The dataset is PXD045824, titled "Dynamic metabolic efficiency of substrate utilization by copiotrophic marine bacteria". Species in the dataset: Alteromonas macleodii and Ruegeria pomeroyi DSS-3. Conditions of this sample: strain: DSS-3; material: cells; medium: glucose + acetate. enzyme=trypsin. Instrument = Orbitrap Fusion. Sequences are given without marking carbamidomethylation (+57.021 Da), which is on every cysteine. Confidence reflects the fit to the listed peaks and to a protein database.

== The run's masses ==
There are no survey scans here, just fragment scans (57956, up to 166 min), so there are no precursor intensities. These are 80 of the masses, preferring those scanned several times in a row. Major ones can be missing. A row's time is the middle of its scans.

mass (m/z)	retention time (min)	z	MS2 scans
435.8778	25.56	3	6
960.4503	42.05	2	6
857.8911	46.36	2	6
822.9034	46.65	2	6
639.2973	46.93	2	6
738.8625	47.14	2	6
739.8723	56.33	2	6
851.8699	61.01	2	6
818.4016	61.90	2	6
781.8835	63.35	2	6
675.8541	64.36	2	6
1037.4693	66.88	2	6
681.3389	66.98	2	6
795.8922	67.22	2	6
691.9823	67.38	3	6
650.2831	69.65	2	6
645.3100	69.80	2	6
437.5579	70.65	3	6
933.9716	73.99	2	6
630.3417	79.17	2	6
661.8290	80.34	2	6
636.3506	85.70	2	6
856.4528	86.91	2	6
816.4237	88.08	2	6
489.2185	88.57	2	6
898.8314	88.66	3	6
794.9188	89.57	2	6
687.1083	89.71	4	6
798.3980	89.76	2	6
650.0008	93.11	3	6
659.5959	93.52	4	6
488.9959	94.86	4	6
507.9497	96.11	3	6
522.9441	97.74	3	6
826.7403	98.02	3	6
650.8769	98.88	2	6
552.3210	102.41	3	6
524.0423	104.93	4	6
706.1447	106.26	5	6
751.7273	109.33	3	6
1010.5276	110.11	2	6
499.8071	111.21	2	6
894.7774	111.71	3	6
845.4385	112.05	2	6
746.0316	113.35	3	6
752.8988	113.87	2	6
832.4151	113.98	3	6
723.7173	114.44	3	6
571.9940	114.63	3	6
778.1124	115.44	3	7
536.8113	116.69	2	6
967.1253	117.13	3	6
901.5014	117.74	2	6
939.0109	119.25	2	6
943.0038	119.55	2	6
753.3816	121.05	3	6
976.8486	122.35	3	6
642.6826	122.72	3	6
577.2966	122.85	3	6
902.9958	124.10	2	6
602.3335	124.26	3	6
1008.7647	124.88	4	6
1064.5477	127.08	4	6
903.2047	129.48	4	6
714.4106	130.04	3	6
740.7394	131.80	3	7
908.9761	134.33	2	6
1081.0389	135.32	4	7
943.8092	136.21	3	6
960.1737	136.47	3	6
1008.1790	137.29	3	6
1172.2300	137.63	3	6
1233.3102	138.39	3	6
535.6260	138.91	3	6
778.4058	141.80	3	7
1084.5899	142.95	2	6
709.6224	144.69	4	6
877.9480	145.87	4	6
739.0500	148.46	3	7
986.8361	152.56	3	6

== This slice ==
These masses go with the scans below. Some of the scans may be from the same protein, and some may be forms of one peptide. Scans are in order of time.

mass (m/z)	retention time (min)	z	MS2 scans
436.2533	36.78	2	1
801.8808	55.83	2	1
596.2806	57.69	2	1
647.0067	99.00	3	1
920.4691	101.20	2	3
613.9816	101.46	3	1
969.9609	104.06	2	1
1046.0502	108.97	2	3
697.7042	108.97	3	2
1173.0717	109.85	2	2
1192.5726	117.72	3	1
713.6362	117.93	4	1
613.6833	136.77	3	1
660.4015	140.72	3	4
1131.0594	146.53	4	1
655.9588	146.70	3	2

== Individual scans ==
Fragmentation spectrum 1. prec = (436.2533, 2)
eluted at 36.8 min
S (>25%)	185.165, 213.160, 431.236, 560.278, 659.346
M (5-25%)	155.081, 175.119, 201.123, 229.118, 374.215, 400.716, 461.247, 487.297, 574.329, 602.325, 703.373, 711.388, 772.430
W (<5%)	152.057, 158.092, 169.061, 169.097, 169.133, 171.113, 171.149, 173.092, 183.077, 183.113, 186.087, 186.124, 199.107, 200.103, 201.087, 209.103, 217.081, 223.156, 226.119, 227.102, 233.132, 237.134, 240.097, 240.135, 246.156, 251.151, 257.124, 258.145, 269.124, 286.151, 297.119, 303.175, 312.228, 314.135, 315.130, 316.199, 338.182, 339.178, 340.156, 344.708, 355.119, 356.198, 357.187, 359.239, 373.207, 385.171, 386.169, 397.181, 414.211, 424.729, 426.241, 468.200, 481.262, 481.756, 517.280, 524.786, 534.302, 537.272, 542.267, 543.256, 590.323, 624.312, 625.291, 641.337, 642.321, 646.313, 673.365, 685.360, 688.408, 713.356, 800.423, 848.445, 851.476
Leading candidate: VLVEGQAR
Probability: 0.99
Protein: Lon protease (lon, Q5LQ83)
Peaks accounted for: y1-NH3 at 158.09, y1 at 175.12, a2 at 185.17, internal GQ at 186.09, internal QA at 200.10, internal VE-CO at 201.12, b2 at 213.16, internal VE at 229.12, y2 at 246.16, internal GQA at 257.12, internal EGQ-H2O at 297.12, b3 at 312.23, internal EGQ at 315.13, y3-NH3 at 357.19, y3 at 374.22, internal EGQA at 386.17, y4-NH3 at 414.21, y4 at 431.24, y5-H2O at 542.27, y5-NH3 at 543.26, y5 at 560.28, y6-H2O at 641.34, y6-NH3 at 642.32, y6 at 659.35, y7 at 772.43

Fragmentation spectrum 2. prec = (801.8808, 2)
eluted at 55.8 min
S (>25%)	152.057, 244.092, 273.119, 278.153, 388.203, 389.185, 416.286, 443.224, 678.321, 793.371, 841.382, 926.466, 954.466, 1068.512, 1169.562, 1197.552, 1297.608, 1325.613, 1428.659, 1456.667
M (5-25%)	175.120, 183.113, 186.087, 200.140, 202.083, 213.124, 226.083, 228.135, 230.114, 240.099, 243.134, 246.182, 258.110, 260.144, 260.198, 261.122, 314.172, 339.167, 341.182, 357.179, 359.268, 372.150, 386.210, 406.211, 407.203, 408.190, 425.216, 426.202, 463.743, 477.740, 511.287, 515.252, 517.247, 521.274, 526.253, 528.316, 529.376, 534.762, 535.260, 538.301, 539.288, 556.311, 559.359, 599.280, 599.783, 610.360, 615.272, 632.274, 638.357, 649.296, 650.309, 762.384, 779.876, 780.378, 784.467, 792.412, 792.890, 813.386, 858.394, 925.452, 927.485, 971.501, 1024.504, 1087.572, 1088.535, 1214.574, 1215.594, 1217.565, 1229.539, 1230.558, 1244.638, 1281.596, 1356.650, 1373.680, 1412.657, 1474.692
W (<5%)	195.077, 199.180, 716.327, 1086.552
Leading candidate: TQREYYLNEQMK
Probability: 0.99
Protein: Lon protease (lon, Q5LQ83)
Peaks accounted for: internal LN-CO at 200.14, internal NE-H2O at 226.08, internal LN at 228.14, b2 at 230.11, internal EQ-H2O at 240.10, internal NE at 244.09, internal EQ at 258.11, y2-H2O at 260.14, y2-NH3 at 261.12, y2 at 278.15, internal LNE-H2O at 339.17, internal LNE at 357.18, internal NEQ at 372.15, b3 at 386.21, y3-H2O at 388.20, y3-NH3 at 389.19, y3 at 406.21, b7^2+ at 477.74, b4 at 515.25, y4-H2O at 517.25, b8-NH3^2+ at 526.25, b8^2+ at 534.76, y4 at 535.26, b9^2+ at 599.28, b9^2+ M+1 at 599.78, y5-NH3 at 632.27, y5 at 649.30, b5 at 678.32, y6 at 762.38, precursor-H2O^2+ at 792.89, precursor-NH3^2+ at 793.37, a6 at 813.39, b6 at 841.38, y7 at 925.45, b7 at 954.47, b8 at 1068.51, a9 at 1169.56, b9 at 1197.55, y9 at 1217.57, b10 at 1325.61, y10-NH3 at 1356.65, a11 at 1428.66, b11 at 1456.67

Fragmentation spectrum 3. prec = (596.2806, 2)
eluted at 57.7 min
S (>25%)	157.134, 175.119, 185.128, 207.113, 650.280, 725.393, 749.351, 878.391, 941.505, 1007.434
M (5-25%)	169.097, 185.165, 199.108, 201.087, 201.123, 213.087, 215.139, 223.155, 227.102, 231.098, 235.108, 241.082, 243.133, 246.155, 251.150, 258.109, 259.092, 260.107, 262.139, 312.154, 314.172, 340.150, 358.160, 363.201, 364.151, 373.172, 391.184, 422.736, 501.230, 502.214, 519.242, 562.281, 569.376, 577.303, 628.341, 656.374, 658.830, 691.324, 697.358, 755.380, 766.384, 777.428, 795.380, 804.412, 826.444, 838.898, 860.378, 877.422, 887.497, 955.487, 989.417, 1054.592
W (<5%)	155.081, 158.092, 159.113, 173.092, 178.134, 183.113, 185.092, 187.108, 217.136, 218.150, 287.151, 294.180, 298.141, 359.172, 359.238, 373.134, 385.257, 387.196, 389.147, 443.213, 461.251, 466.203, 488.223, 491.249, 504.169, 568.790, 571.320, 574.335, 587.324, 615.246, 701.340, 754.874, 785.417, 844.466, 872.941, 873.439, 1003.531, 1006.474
Leading candidate: ALEEVMQEDK
Probability: 0.99
Protein: Lon protease (lon, Q5LQ83)
Peaks accounted for: a2 at 157.13, b2 at 185.13, y2 at 262.14, b3 at 314.17, internal EEV-H2O at 340.15, internal EEV at 358.16, internal VMQ at 359.17, internal QED at 373.13, y3-H2O at 373.17, internal MQE at 389.15, y3 at 391.18, b4 at 443.21, y4-H2O at 501.23, y4-NH3 at 502.21, y4 at 519.24, y5 at 650.28, y6 at 749.35, y7-H2O at 860.38, y7 at 878.39, y8-H2O at 989.42, y8 at 1007.43
Looks chimeric with: SFETPGPVEAR, charge 2, m/z 595.30; its peaks: y1 at 175.12, b2 at 235.11, y2 at 246.16, b3 at 364.15, y5 at 571.32, y6 at 628.34, y7 at 725.39, y8 at 826.44, y9 at 955.49

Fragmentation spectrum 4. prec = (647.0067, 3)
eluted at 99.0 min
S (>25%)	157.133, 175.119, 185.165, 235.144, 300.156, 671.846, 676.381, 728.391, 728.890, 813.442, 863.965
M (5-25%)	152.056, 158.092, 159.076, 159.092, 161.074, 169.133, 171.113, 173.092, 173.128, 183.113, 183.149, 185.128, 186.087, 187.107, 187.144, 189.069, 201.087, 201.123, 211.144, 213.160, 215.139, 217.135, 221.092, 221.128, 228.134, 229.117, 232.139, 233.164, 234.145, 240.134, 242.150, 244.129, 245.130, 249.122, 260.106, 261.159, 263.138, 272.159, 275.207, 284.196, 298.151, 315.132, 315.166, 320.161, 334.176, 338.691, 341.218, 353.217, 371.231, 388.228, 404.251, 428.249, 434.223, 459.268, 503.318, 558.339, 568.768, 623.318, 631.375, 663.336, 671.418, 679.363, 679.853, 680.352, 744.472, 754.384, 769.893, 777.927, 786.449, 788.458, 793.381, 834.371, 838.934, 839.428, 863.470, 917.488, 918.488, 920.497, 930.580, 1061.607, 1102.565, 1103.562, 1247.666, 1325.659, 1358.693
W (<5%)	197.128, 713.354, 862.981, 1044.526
Leading candidate: VYGLMQGEMSVLQVEKK
Probability: 0.90
Protein: Lon protease (lon, Q5LQ83)
Peaks accounted for: a2 at 235.14, b2-H2O at 245.13, b2 at 263.14, y2 at 275.21, b3 at 320.16, y3 at 404.25, y4 at 503.32, y5 at 631.38, y12-H2O^2+ at 679.36, y12-NH3^2+ at 679.85, y12-NH3^2+ M+1 at 680.35, y6 at 744.47, y15^2+ at 838.93, y15^2+ M+1 at 839.43, y8 at 930.58, y9 at 1061.61, y11 at 1247.67, y12-NH3 at 1358.69

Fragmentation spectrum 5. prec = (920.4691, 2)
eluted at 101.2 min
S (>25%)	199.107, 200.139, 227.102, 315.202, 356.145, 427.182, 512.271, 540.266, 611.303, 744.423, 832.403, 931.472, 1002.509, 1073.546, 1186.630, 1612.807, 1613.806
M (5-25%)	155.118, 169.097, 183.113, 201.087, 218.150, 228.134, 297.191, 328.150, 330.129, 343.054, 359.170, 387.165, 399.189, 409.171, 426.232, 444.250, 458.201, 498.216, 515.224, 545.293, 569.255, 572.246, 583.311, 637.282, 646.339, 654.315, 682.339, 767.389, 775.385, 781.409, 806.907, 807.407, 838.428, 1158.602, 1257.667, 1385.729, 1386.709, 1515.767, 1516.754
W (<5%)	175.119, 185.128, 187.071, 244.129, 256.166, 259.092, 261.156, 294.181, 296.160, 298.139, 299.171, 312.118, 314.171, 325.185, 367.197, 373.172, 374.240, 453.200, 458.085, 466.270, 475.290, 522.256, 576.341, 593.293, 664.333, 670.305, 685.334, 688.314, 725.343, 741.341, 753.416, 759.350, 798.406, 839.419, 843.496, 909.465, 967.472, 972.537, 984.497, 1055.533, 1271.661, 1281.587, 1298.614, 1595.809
Leading candidate: NIPEEALAAVGETTEPAK
Probability: 0.99
Protein: Lon protease (lon, Q5LQ83)
Peaks accounted for: internal PA at 169.10, internal AL at 185.13, internal GE at 187.07, internal PE-CO at 199.11, a2 at 200.14, internal EA at 201.09, y2 at 218.15, internal PE at 227.10, b2 at 228.13, internal ALA at 256.17, internal EE at 259.09, internal EAL-H2O at 296.16, a3 at 297.19, internal EPA at 298.14, internal AAVG at 299.17, internal EEA-H2O at 312.12, internal EAL at 314.17, y3 at 315.20, b3 at 325.19, internal TEP at 328.15, internal EEA at 330.13, internal PEE at 356.15, internal TEPA at 399.19, y4-H2O at 426.23, internal PEEA at 427.18, internal PEEAL at 540.27, y5 at 545.29, internal PEEALA at 611.30, b6-NH3 at 637.28, y6 at 646.34, b6 at 654.32, b7 at 767.39, y7 at 775.39, y16^2+ at 806.91, y16^2+ M+1 at 807.41, y8 at 832.40, b8 at 838.43, b9 at 909.47, y9 at 931.47, y10-H2O at 984.50, y10 at 1002.51, y11-H2O at 1055.53, y11 at 1073.55, y12 at 1186.63, y13 at 1257.67, y14 at 1386.71, y16 at 1612.81, y16 M+1 at 1613.81

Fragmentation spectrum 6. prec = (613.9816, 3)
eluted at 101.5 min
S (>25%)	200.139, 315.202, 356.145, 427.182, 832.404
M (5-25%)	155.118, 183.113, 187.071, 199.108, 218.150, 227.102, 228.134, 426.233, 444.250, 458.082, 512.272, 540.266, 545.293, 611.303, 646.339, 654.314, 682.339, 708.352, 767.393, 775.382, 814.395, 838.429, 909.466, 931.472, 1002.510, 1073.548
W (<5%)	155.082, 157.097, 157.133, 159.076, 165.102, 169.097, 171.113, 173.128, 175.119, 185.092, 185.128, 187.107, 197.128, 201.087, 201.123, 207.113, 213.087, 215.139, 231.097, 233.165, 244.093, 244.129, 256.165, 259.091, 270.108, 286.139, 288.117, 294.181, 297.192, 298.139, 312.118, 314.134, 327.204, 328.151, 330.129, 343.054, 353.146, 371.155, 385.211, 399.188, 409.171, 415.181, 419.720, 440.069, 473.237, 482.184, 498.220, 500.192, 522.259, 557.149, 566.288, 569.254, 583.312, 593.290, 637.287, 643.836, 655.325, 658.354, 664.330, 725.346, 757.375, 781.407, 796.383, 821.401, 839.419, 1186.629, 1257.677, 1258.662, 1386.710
Same neutral mass as scan 5, at another charge and at about the same time. Shared peaks include scan 5's y7, y8, y9, y10, y11, y12, y13 and y14.
Leading candidate: NIPEEALAAVGETTEPAK
Probability: 0.99
Protein: Lon protease (lon, Q5LQ83)
Peaks accounted for: internal VG at 157.10, internal AL-CO at 157.13, internal GE-CO at 159.08, internal PA at 169.10, internal AV at 171.11, internal AL at 185.13, internal GE at 187.07, internal PE-CO at 199.11, a2 at 200.14, internal EA at 201.09, y2-NH3 at 201.12, internal ET-H2O at 213.09, y2 at 218.15, internal PE at 227.10, b2 at 228.13, internal ET at 231.10, internal ALA at 256.17, internal EE at 259.09, internal GET-H2O at 270.11, internal VGE at 286.14, internal GET at 288.12, a3 at 297.19, internal EPA at 298.14, internal EEA-H2O at 312.12, y3 at 315.20, internal ALAA at 327.20, internal TEP at 328.15, internal EEA at 330.13, internal PEE at 356.15, internal EALA at 385.21, internal TEPA at 399.19, y4-H2O at 426.23, internal PEEA at 427.18, internal PEEAL at 540.27, y5 at 545.29, internal PEEALA at 611.30, b6-NH3 at 637.29, y6 at 646.34, b6 at 654.31, y7-H2O at 757.38, b7 at 767.39, y7 at 775.38, y8-H2O at 814.40, b8-NH3 at 821.40, y8 at 832.40, b8 at 838.43, b9 at 909.47, y9 at 931.47, y10 at 1002.51, y11 at 1073.55, y12 at 1186.63, y13 at 1257.68, y14 at 1386.71

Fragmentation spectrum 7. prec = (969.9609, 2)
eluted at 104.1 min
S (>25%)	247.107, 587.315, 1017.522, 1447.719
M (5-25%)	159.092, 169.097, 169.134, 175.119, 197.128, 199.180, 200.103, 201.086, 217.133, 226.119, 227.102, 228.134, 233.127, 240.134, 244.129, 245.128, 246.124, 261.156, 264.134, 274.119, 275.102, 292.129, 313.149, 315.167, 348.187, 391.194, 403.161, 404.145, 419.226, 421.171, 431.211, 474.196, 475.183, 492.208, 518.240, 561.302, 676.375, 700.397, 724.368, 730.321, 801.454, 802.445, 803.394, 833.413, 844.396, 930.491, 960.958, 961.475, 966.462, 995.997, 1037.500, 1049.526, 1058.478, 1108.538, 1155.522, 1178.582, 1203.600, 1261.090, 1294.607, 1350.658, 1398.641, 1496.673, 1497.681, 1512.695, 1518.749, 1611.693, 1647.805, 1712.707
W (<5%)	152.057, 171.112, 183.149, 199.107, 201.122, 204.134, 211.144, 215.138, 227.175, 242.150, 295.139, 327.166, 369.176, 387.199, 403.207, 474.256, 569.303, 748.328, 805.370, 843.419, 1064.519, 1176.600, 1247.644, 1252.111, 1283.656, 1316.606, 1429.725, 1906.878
Leading candidate: QYEAPFWSETLPAASGGK
Probability: 0.99
Protein: TRAP transporter, periplasmic protein (SPO1112, Q5LUE2)
Peaks accounted for: W immonium at 159.09, internal AP at 169.10, internal LP-CO at 183.15, internal TL-H2O at 197.13, internal EA at 201.09, y2 at 204.13, internal LP at 211.14, internal TL at 215.14, internal PF-CO at 217.13, internal PAA at 240.13, y3-NH3 at 244.13, internal PF at 245.13, y3 at 261.16, a2 at 264.13, b2-H2O at 274.12, b2-NH3 at 275.10, b2 at 292.13, internal PAAS at 327.17, y4 at 348.19, b3-H2O at 403.16, b3-NH3 at 404.15, y5 at 419.23, b3 at 421.17, internal PFW at 431.21, b4-H2O at 474.20, b4-NH3 at 475.18, b4 at 492.21, internal PFWS at 518.24, y7-H2O at 569.30, y7 at 587.32, y8 at 700.40, y14^2+ at 724.37, internal PFWSET at 748.33, y9 at 801.45, y10 at 930.49, precursor-H2O^2+ at 960.96, y11 at 1017.52, y12 at 1203.60, y13 at 1350.66, y14 at 1447.72, y15 at 1518.75, y16 at 1647.81

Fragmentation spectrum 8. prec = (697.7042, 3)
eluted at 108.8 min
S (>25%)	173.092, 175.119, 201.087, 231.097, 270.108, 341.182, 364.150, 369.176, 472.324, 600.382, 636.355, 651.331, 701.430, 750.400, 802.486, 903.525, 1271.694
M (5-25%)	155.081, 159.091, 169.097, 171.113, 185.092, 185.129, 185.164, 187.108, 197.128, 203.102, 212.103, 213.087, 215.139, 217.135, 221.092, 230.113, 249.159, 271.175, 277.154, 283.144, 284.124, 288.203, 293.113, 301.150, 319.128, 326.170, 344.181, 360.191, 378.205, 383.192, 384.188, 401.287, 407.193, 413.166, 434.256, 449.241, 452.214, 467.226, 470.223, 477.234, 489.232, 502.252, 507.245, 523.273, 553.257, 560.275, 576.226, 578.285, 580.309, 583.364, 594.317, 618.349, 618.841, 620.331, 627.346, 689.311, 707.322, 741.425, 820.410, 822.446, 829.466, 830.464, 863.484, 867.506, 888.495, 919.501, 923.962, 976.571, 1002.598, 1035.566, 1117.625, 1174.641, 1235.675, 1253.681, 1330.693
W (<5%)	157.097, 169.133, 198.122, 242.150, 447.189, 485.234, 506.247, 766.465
Leading candidate: AEYLTEIPGDVTTTQALIR
Probability: 0.99
Protein: Lon protease (lon, Q5LQ83)
Peaks accounted for: internal PG at 155.08, a2 at 173.09, y1 at 175.12, internal TT-H2O at 185.09, internal AL at 185.13, internal LT-H2O at 197.13, b2 at 201.09, internal TT at 203.10, internal TQ-H2O at 212.10, internal TE-H2O at 213.09, internal LT at 215.14, internal TQ at 230.11, internal TE at 231.10, internal YL-CO at 249.16, internal PGD at 270.11, y2-NH3 at 271.18, internal YL at 277.15, y2 at 288.20, internal EY at 293.11, internal TQA at 301.15, internal LTE-H2O at 326.17, internal LTE at 344.18, internal YLT-H2O at 360.19, b3 at 364.15, internal PGDV at 369.18, internal YLT at 378.21, internal IPGD at 383.19, y3 at 401.29, a4 at 449.24, internal PGDVT at 470.22, y4 at 472.32, b4 at 477.23, internal EYLT at 507.25, b5-H2O at 560.28, b5 at 578.29, y5 at 600.38, y12-H2O^2+ at 627.35, y12^2+ at 636.36, b6-H2O at 689.31, y6 at 701.43, b6 at 707.32, b7 at 820.41, y8 at 903.53, y9 at 1002.60, y10 at 1117.63, y11 at 1174.64, y12-H2O at 1253.68, y12 at 1271.69
Looks chimeric with: YGIENLANLDKVPASGATLIVGAPNHR, charge 4, m/z 698.38; its peaks: b2 at 221.09, y4 at 523.27, y6 at 651.33, y7 at 750.40, y8 at 863.48, y9 at 976.57, b12 at 1330.69

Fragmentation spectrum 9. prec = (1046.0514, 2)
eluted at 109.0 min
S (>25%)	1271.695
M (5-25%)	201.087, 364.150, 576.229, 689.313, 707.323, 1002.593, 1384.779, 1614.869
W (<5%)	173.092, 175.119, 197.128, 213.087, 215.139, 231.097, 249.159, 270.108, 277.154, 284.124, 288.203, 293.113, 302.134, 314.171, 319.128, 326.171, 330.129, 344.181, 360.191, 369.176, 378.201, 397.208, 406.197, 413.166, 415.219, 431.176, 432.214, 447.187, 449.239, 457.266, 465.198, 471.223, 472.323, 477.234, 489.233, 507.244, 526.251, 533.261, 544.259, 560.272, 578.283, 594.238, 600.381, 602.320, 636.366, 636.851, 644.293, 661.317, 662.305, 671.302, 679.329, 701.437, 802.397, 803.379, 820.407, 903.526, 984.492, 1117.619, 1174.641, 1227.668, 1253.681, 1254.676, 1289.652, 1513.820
The same neutral mass as scan 8, at another charge and at about the same time. Recurring here: scan 8's y2, y4, y5, y8, y9, y10, y11 and y12.
Leading candidate: AEYLTEIPGDVTTTQALIR
Probability: 0.99
Protein: Lon protease (lon, Q5LQ83)
Peaks accounted for: a2 at 173.09, y1 at 175.12, internal LT-H2O at 197.13, b2 at 201.09, internal TE-H2O at 213.09, internal LT at 215.14, internal TE at 231.10, internal YL-CO at 249.16, internal PGD at 270.11, internal YL at 277.15, y2 at 288.20, internal EY at 293.11, internal LTE-H2O at 326.17, internal LTE at 344.18, internal YLT-H2O at 360.19, b3 at 364.15, internal PGDV at 369.18, internal YLT at 378.20, internal EIPG at 397.21, internal EYL at 406.20, a4 at 449.24, internal LTEI at 457.27, y4 at 472.32, b4 at 477.23, internal EYLT at 507.24, b5-H2O at 560.27, b5 at 578.28, y5 at 600.38, a6 at 679.33, b6-H2O at 689.31, b6 at 707.32, b7-H2O at 802.40, b7 at 820.41, y8 at 903.53, y9 at 1002.59, y10 at 1117.62, y11 at 1174.64, y12-H2O at 1253.68, y12-NH3 at 1254.68, y12 at 1271.70, y13 at 1384.78, y14 at 1513.82, y15 at 1614.87

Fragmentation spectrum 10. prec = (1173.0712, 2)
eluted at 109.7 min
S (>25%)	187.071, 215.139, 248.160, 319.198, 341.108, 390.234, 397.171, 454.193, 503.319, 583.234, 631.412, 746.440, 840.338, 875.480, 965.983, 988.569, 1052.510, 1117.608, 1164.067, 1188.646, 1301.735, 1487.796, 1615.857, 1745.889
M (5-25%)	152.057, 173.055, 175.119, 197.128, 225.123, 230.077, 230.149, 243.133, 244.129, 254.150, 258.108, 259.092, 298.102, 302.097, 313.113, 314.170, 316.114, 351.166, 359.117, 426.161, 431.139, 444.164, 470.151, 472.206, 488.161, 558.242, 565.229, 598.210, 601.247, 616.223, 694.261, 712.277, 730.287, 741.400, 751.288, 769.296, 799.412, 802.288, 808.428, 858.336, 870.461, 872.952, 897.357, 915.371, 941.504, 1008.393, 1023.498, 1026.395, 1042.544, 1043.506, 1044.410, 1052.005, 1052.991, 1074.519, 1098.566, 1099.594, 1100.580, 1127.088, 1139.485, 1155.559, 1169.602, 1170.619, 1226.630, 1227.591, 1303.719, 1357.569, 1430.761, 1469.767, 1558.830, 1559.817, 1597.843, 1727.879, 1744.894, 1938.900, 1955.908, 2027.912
Leading candidate: ELGDGEEGAGEIAELEDKIAATK
Probability: 0.99
Protein: Lon protease (lon, Q5LQ83)
Peaks accounted for: internal GD at 173.06, internal GE at 187.07, a2 at 215.14, b2-H2O at 225.12, internal GDG at 230.08, y2-H2O at 230.15, b2 at 243.13, internal DK at 244.13, y2 at 248.16, internal EGA at 258.11, internal EE at 259.09, internal GEE-H2O at 298.10, internal DGE at 302.10, internal EIA at 314.17, internal GEE at 316.11, y3 at 319.20, internal GDGE at 359.12, y4 at 390.23, b4-H2O at 397.17, internal DGEE at 431.14, b5-H2O at 454.19, b5 at 472.21, y5 at 503.32, b6-H2O at 583.23, b6 at 601.25, y6 at 631.41, b7-H2O at 712.28, b7 at 730.29, y7 at 746.44, b8-H2O at 769.30, y16^2+ at 808.43, b9-H2O at 840.34, y17^2+ at 872.95, y8 at 875.48, b10-H2O at 897.36, b10 at 915.37, y19^2+ at 965.98, y9 at 988.57, y20^2+ at 1023.50, b11-H2O at 1026.40, b11 at 1044.41, y21^2+ at 1052.01, y21^2+ M+1 at 1052.51, y10-H2O at 1099.59, y10-NH3 at 1100.58, y10 at 1117.61, b12-H2O at 1139.49, precursor-H2O^2+ at 1164.07, y11 at 1188.65, y12 at 1301.74, b14 at 1357.57, y13 at 1430.76, y14-H2O at 1469.77, y14 at 1487.80, y15 at 1558.83, y16-H2O at 1597.84, y16 at 1615.86, y17-NH3 at 1727.88, y17 at 1744.89, y17 M+1 at 1745.89, b19-NH3 at 1938.90, b19 at 1955.91

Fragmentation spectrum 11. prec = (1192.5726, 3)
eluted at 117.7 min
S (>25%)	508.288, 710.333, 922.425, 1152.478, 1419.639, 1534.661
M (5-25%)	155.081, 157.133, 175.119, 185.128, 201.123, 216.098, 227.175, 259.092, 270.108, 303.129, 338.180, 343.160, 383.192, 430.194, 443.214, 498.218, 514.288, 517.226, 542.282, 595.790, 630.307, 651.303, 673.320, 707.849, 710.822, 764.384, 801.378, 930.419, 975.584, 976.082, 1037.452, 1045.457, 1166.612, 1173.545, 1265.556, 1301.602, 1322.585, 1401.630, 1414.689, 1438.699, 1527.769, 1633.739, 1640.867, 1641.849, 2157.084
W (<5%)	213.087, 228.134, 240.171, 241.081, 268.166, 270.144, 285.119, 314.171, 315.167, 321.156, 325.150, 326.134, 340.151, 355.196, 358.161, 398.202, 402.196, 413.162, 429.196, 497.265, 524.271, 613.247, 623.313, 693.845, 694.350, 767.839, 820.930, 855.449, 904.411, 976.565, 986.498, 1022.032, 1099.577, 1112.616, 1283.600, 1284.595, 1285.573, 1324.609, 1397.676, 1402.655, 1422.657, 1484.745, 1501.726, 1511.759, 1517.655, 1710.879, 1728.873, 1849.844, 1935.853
Relative to scan 3, this peptide measures about 2384.15 Da heavier. Recurring here: scan 3's b2, b3 and b4.
Leading candidate: ALEEVMQEDKQILLSSQVDPGIDDPDSDGIYR
Probability: 0.99
Protein: Lon protease (lon, Q5LQ83)
Peaks accounted for: internal PG at 155.08, a2 at 157.13, y1 at 175.12, b2 at 185.13, internal LS at 201.12, internal DP at 213.09, internal SQ at 216.10, internal IL at 227.18, internal QV at 228.13, internal EE-H2O at 241.08, internal EE at 259.09, internal PGI at 268.17, internal DPG at 270.11, internal SSQ-H2O at 285.12, internal SSQ at 303.13, b3 at 314.17, internal SQV at 315.17, y2-NH3 at 321.16, y2 at 338.18, internal EEV-H2O at 340.15, internal QVD at 343.16, internal EEV at 358.16, internal DPGI at 383.19, internal SSQV at 402.20, internal SQVD at 430.19, b4 at 443.21, internal PGIDD at 498.22, y4 at 508.29, a5 at 514.29, b5-H2O at 524.27, b5 at 542.28, y5 at 623.31, b11^2+ at 651.30, b6 at 673.32, b12^2+ at 707.85, b13^2+ at 764.38, y14^2+ at 767.84, b7 at 801.38, b14^2+ at 820.93, b15-H2O^2+ at 855.45, y8-H2O at 904.41, y8 at 922.43, b8 at 930.42, y9 at 1037.45, b9 at 1045.46, y10 at 1152.48, b10 at 1173.55, y11 at 1265.56, b11-H2O at 1283.60, b11-H2O M+1 at 1284.60, b11 at 1301.60, y12 at 1322.59, b12-NH3 at 1397.68, y13-H2O at 1401.63, b12 at 1414.69, y13 at 1419.64, y14-NH3 at 1517.66, b13 at 1527.77, y14 at 1534.66, y15 at 1633.74, b14 at 1640.87, b15-NH3 at 1710.88, y18 at 1935.85, b19 at 2157.08

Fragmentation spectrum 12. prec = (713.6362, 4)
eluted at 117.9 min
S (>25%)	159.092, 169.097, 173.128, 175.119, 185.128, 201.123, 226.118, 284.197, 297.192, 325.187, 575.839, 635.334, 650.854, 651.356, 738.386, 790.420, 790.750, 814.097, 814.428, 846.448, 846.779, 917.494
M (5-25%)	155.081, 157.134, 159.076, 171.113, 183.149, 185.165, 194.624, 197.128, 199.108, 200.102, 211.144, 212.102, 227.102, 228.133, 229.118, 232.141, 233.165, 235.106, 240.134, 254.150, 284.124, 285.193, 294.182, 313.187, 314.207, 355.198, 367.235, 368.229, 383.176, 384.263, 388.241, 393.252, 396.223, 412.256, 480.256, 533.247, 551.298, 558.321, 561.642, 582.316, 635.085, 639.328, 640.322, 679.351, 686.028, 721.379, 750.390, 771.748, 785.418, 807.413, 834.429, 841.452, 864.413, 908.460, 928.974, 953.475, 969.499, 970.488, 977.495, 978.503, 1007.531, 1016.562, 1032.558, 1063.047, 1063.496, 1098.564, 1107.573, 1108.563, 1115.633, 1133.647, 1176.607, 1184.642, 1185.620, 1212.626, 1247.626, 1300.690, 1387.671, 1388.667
Leading candidate: not identified
Several fragments fit a peptide of similar m/z: AIVMPNLVPPVVTGAQAAAYR, charge 3, m/z 713.40; its peaks: y1 at 175.12, b2 at 185.13, b3 at 284.20, y4 at 480.26, y6 at 679.35, y7 at 750.39, y8 at 807.41, y9 at 908.46, y10 at 1007.53

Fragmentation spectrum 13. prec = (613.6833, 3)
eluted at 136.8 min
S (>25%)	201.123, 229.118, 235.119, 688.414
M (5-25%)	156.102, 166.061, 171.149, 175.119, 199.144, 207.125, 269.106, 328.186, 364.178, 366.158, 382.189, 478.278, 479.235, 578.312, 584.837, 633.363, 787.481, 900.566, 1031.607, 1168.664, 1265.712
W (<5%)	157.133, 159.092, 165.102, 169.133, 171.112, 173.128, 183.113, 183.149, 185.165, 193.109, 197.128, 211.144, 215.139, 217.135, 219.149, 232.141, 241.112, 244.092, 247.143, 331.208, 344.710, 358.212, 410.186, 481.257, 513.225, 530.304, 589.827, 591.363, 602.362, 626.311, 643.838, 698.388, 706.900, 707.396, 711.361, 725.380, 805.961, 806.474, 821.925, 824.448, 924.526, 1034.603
Leading candidate: DIVVFPHMIVPLFVGR
Probability: 0.99
Protein: Lon protease (lon, Q5LQ83)
Peaks accounted for: internal VP-CO at 169.13, internal VV-CO at 171.15, y1 at 175.12, internal PL-CO at 183.15, internal VP at 197.13, internal VV at 199.14, a2 at 201.12, internal PH-CO at 207.13, internal PL at 211.14, internal VF-CO at 219.15, b2 at 229.12, y2 at 232.14, internal PH at 235.12, internal HM-CO at 241.11, internal VF at 247.14, internal HM at 269.11, b3 at 328.19, y3 at 331.21, y6^2+ at 344.71, internal PLF at 358.21, internal PHM at 366.16, internal FPH at 382.19, y4 at 478.28, internal VFPH at 481.26, internal FPHM at 513.23, internal PHMIV at 578.31, y10^2+ at 584.84, y5 at 591.36, y11^2+ at 633.36, y6 at 688.41, y12-NH3^2+ at 698.39, y12^2+ at 706.90, y12^2+ M+1 at 707.40, y7 at 787.48, y14^2+ at 805.96, y8 at 900.57, y9 at 1031.61, y10 at 1168.66, y11 at 1265.71

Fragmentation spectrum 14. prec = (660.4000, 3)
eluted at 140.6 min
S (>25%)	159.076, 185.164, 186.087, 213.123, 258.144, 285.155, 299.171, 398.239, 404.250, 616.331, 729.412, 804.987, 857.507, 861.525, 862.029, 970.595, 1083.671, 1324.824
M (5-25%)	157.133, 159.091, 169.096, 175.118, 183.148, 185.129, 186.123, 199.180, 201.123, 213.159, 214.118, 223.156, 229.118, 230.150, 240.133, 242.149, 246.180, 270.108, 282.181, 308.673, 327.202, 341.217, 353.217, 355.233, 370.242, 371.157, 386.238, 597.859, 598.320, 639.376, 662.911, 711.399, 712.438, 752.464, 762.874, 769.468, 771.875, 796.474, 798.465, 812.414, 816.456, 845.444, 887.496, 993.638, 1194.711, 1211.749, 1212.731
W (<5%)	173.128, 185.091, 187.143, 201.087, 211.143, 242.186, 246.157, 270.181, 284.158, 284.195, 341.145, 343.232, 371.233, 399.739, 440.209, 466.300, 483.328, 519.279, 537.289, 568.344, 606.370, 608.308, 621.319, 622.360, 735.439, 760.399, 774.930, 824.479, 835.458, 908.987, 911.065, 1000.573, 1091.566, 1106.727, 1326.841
Leading candidate: TGVLANVLQLLKLPDGTVK
Probability: 0.99
Protein: Lon protease (lon, Q5LQ83)
Peaks accounted for: internal LA-CO at 157.13, b2 at 159.08, internal TV-CO at 173.13, internal LP-CO at 183.15, internal LA at 185.13, internal VL-CO at 185.16, internal AN at 186.09, internal NV-CO at 186.12, internal TV at 201.12, internal LP at 211.14, internal VL at 213.16, internal NV at 214.12, a3 at 230.15, b3-H2O at 240.13, internal LQ at 242.15, internal LK at 242.19, y2 at 246.18, b3 at 258.14, internal PDG at 270.11, internal GVL at 270.18, internal VLA at 284.20, internal ANV at 285.16, internal LAN at 299.17, y6^2+ at 308.67, internal NVL at 327.20, internal VLQ at 341.22, a4 at 343.23, b4-H2O at 353.22, internal LQL at 355.23, internal PDGT at 371.16, b4 at 371.23, y4-H2O at 386.24, internal VLAN at 398.24, y4 at 404.25, internal QLLK at 483.33, y5 at 519.28, y11-NH3^2+ at 597.86, y6-H2O at 598.32, y11^2+ at 606.37, y6 at 616.33, y12^2+ at 662.91, y7-H2O at 711.40, y13^2+ at 712.44, y7 at 729.41, y14^2+ at 769.47, y15-NH3^2+ at 796.47, y15^2+ at 804.99, y8 at 857.51, y16^2+ at 861.53, y16^2+ M+1 at 862.03, y17^2+ at 911.07, y9 at 970.60, y10 at 1083.67, y11-NH3 at 1194.71, y11 at 1211.75, y12 at 1324.82

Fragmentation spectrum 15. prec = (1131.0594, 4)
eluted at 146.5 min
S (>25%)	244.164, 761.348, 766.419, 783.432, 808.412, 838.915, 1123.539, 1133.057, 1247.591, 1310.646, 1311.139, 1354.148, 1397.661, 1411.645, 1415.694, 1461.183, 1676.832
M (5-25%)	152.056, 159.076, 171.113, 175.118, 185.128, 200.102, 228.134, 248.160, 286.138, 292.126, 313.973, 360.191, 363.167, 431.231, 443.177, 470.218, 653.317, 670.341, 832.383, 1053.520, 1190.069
Leading candidate: unidentified

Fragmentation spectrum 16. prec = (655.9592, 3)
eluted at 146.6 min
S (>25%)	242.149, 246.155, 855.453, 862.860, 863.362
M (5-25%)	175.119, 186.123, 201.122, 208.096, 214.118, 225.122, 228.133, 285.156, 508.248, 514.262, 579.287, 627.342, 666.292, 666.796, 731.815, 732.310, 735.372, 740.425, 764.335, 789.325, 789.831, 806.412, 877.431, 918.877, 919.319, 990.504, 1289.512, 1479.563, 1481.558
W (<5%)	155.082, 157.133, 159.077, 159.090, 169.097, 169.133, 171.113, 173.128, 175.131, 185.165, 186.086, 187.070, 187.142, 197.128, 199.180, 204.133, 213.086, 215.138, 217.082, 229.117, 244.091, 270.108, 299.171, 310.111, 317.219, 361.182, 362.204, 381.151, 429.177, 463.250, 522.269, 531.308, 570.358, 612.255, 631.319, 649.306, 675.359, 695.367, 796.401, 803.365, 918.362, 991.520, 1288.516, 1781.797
Leading candidate: unassigned
Several fragments fit a peptide of similar m/z: LREDILDLGQADGHVLIDGETGTGK, charge 4, m/z 656.34; its peaks: y2 at 204.13, y4 at 362.20, y5 at 463.25, b4 at 514.26, b5 at 627.34, b6 at 740.43, b7 at 855.45, y9 at 877.43, y10 at 990.50

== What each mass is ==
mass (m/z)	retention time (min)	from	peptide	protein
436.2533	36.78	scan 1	VLVEGQAR	lon
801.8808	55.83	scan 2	TQREYYLNEQMK	lon
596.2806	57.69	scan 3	ALEEVMQEDK	lon
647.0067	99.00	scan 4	VYGLMQGEMSVLQVEKK	lon
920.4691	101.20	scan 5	NIPEEALAAVGETTEPAK	lon
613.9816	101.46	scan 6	NIPEEALAAVGETTEPAK	lon
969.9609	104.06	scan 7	QYEAPFWSETLPAASGGK	TRAP transporter, periplasmic protein (Q5LUE2)
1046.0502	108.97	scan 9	AEYLTEIPGDVTTTQALIR	lon
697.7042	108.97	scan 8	AEYLTEIPGDVTTTQALIR	lon
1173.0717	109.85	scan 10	ELGDGEEGAGEIAELEDKIAATK	lon
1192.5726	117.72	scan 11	ALEEVMQEDKQILLSSQVDPGIDDPDSDGIYR	lon
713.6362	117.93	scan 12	unlabelled	-
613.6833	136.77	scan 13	DIVVFPHMIVPLFVGR	lon
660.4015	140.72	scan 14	TGVLANVLQLLKLPDGTVK	lon
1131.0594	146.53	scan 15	unlabelled	-
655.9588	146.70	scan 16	unlabelled	-

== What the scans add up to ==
- Scans 1, 2, 3, 4, 5, 6, 8, 9, 10, 11, 13 and 14: 10 peptides of Lon protease (lon, Q5LQ83). These scans cover residues 16-31, 37-95, 112-130, 145-162, 194-210, 222-233 and 238-260 of its 803 residues.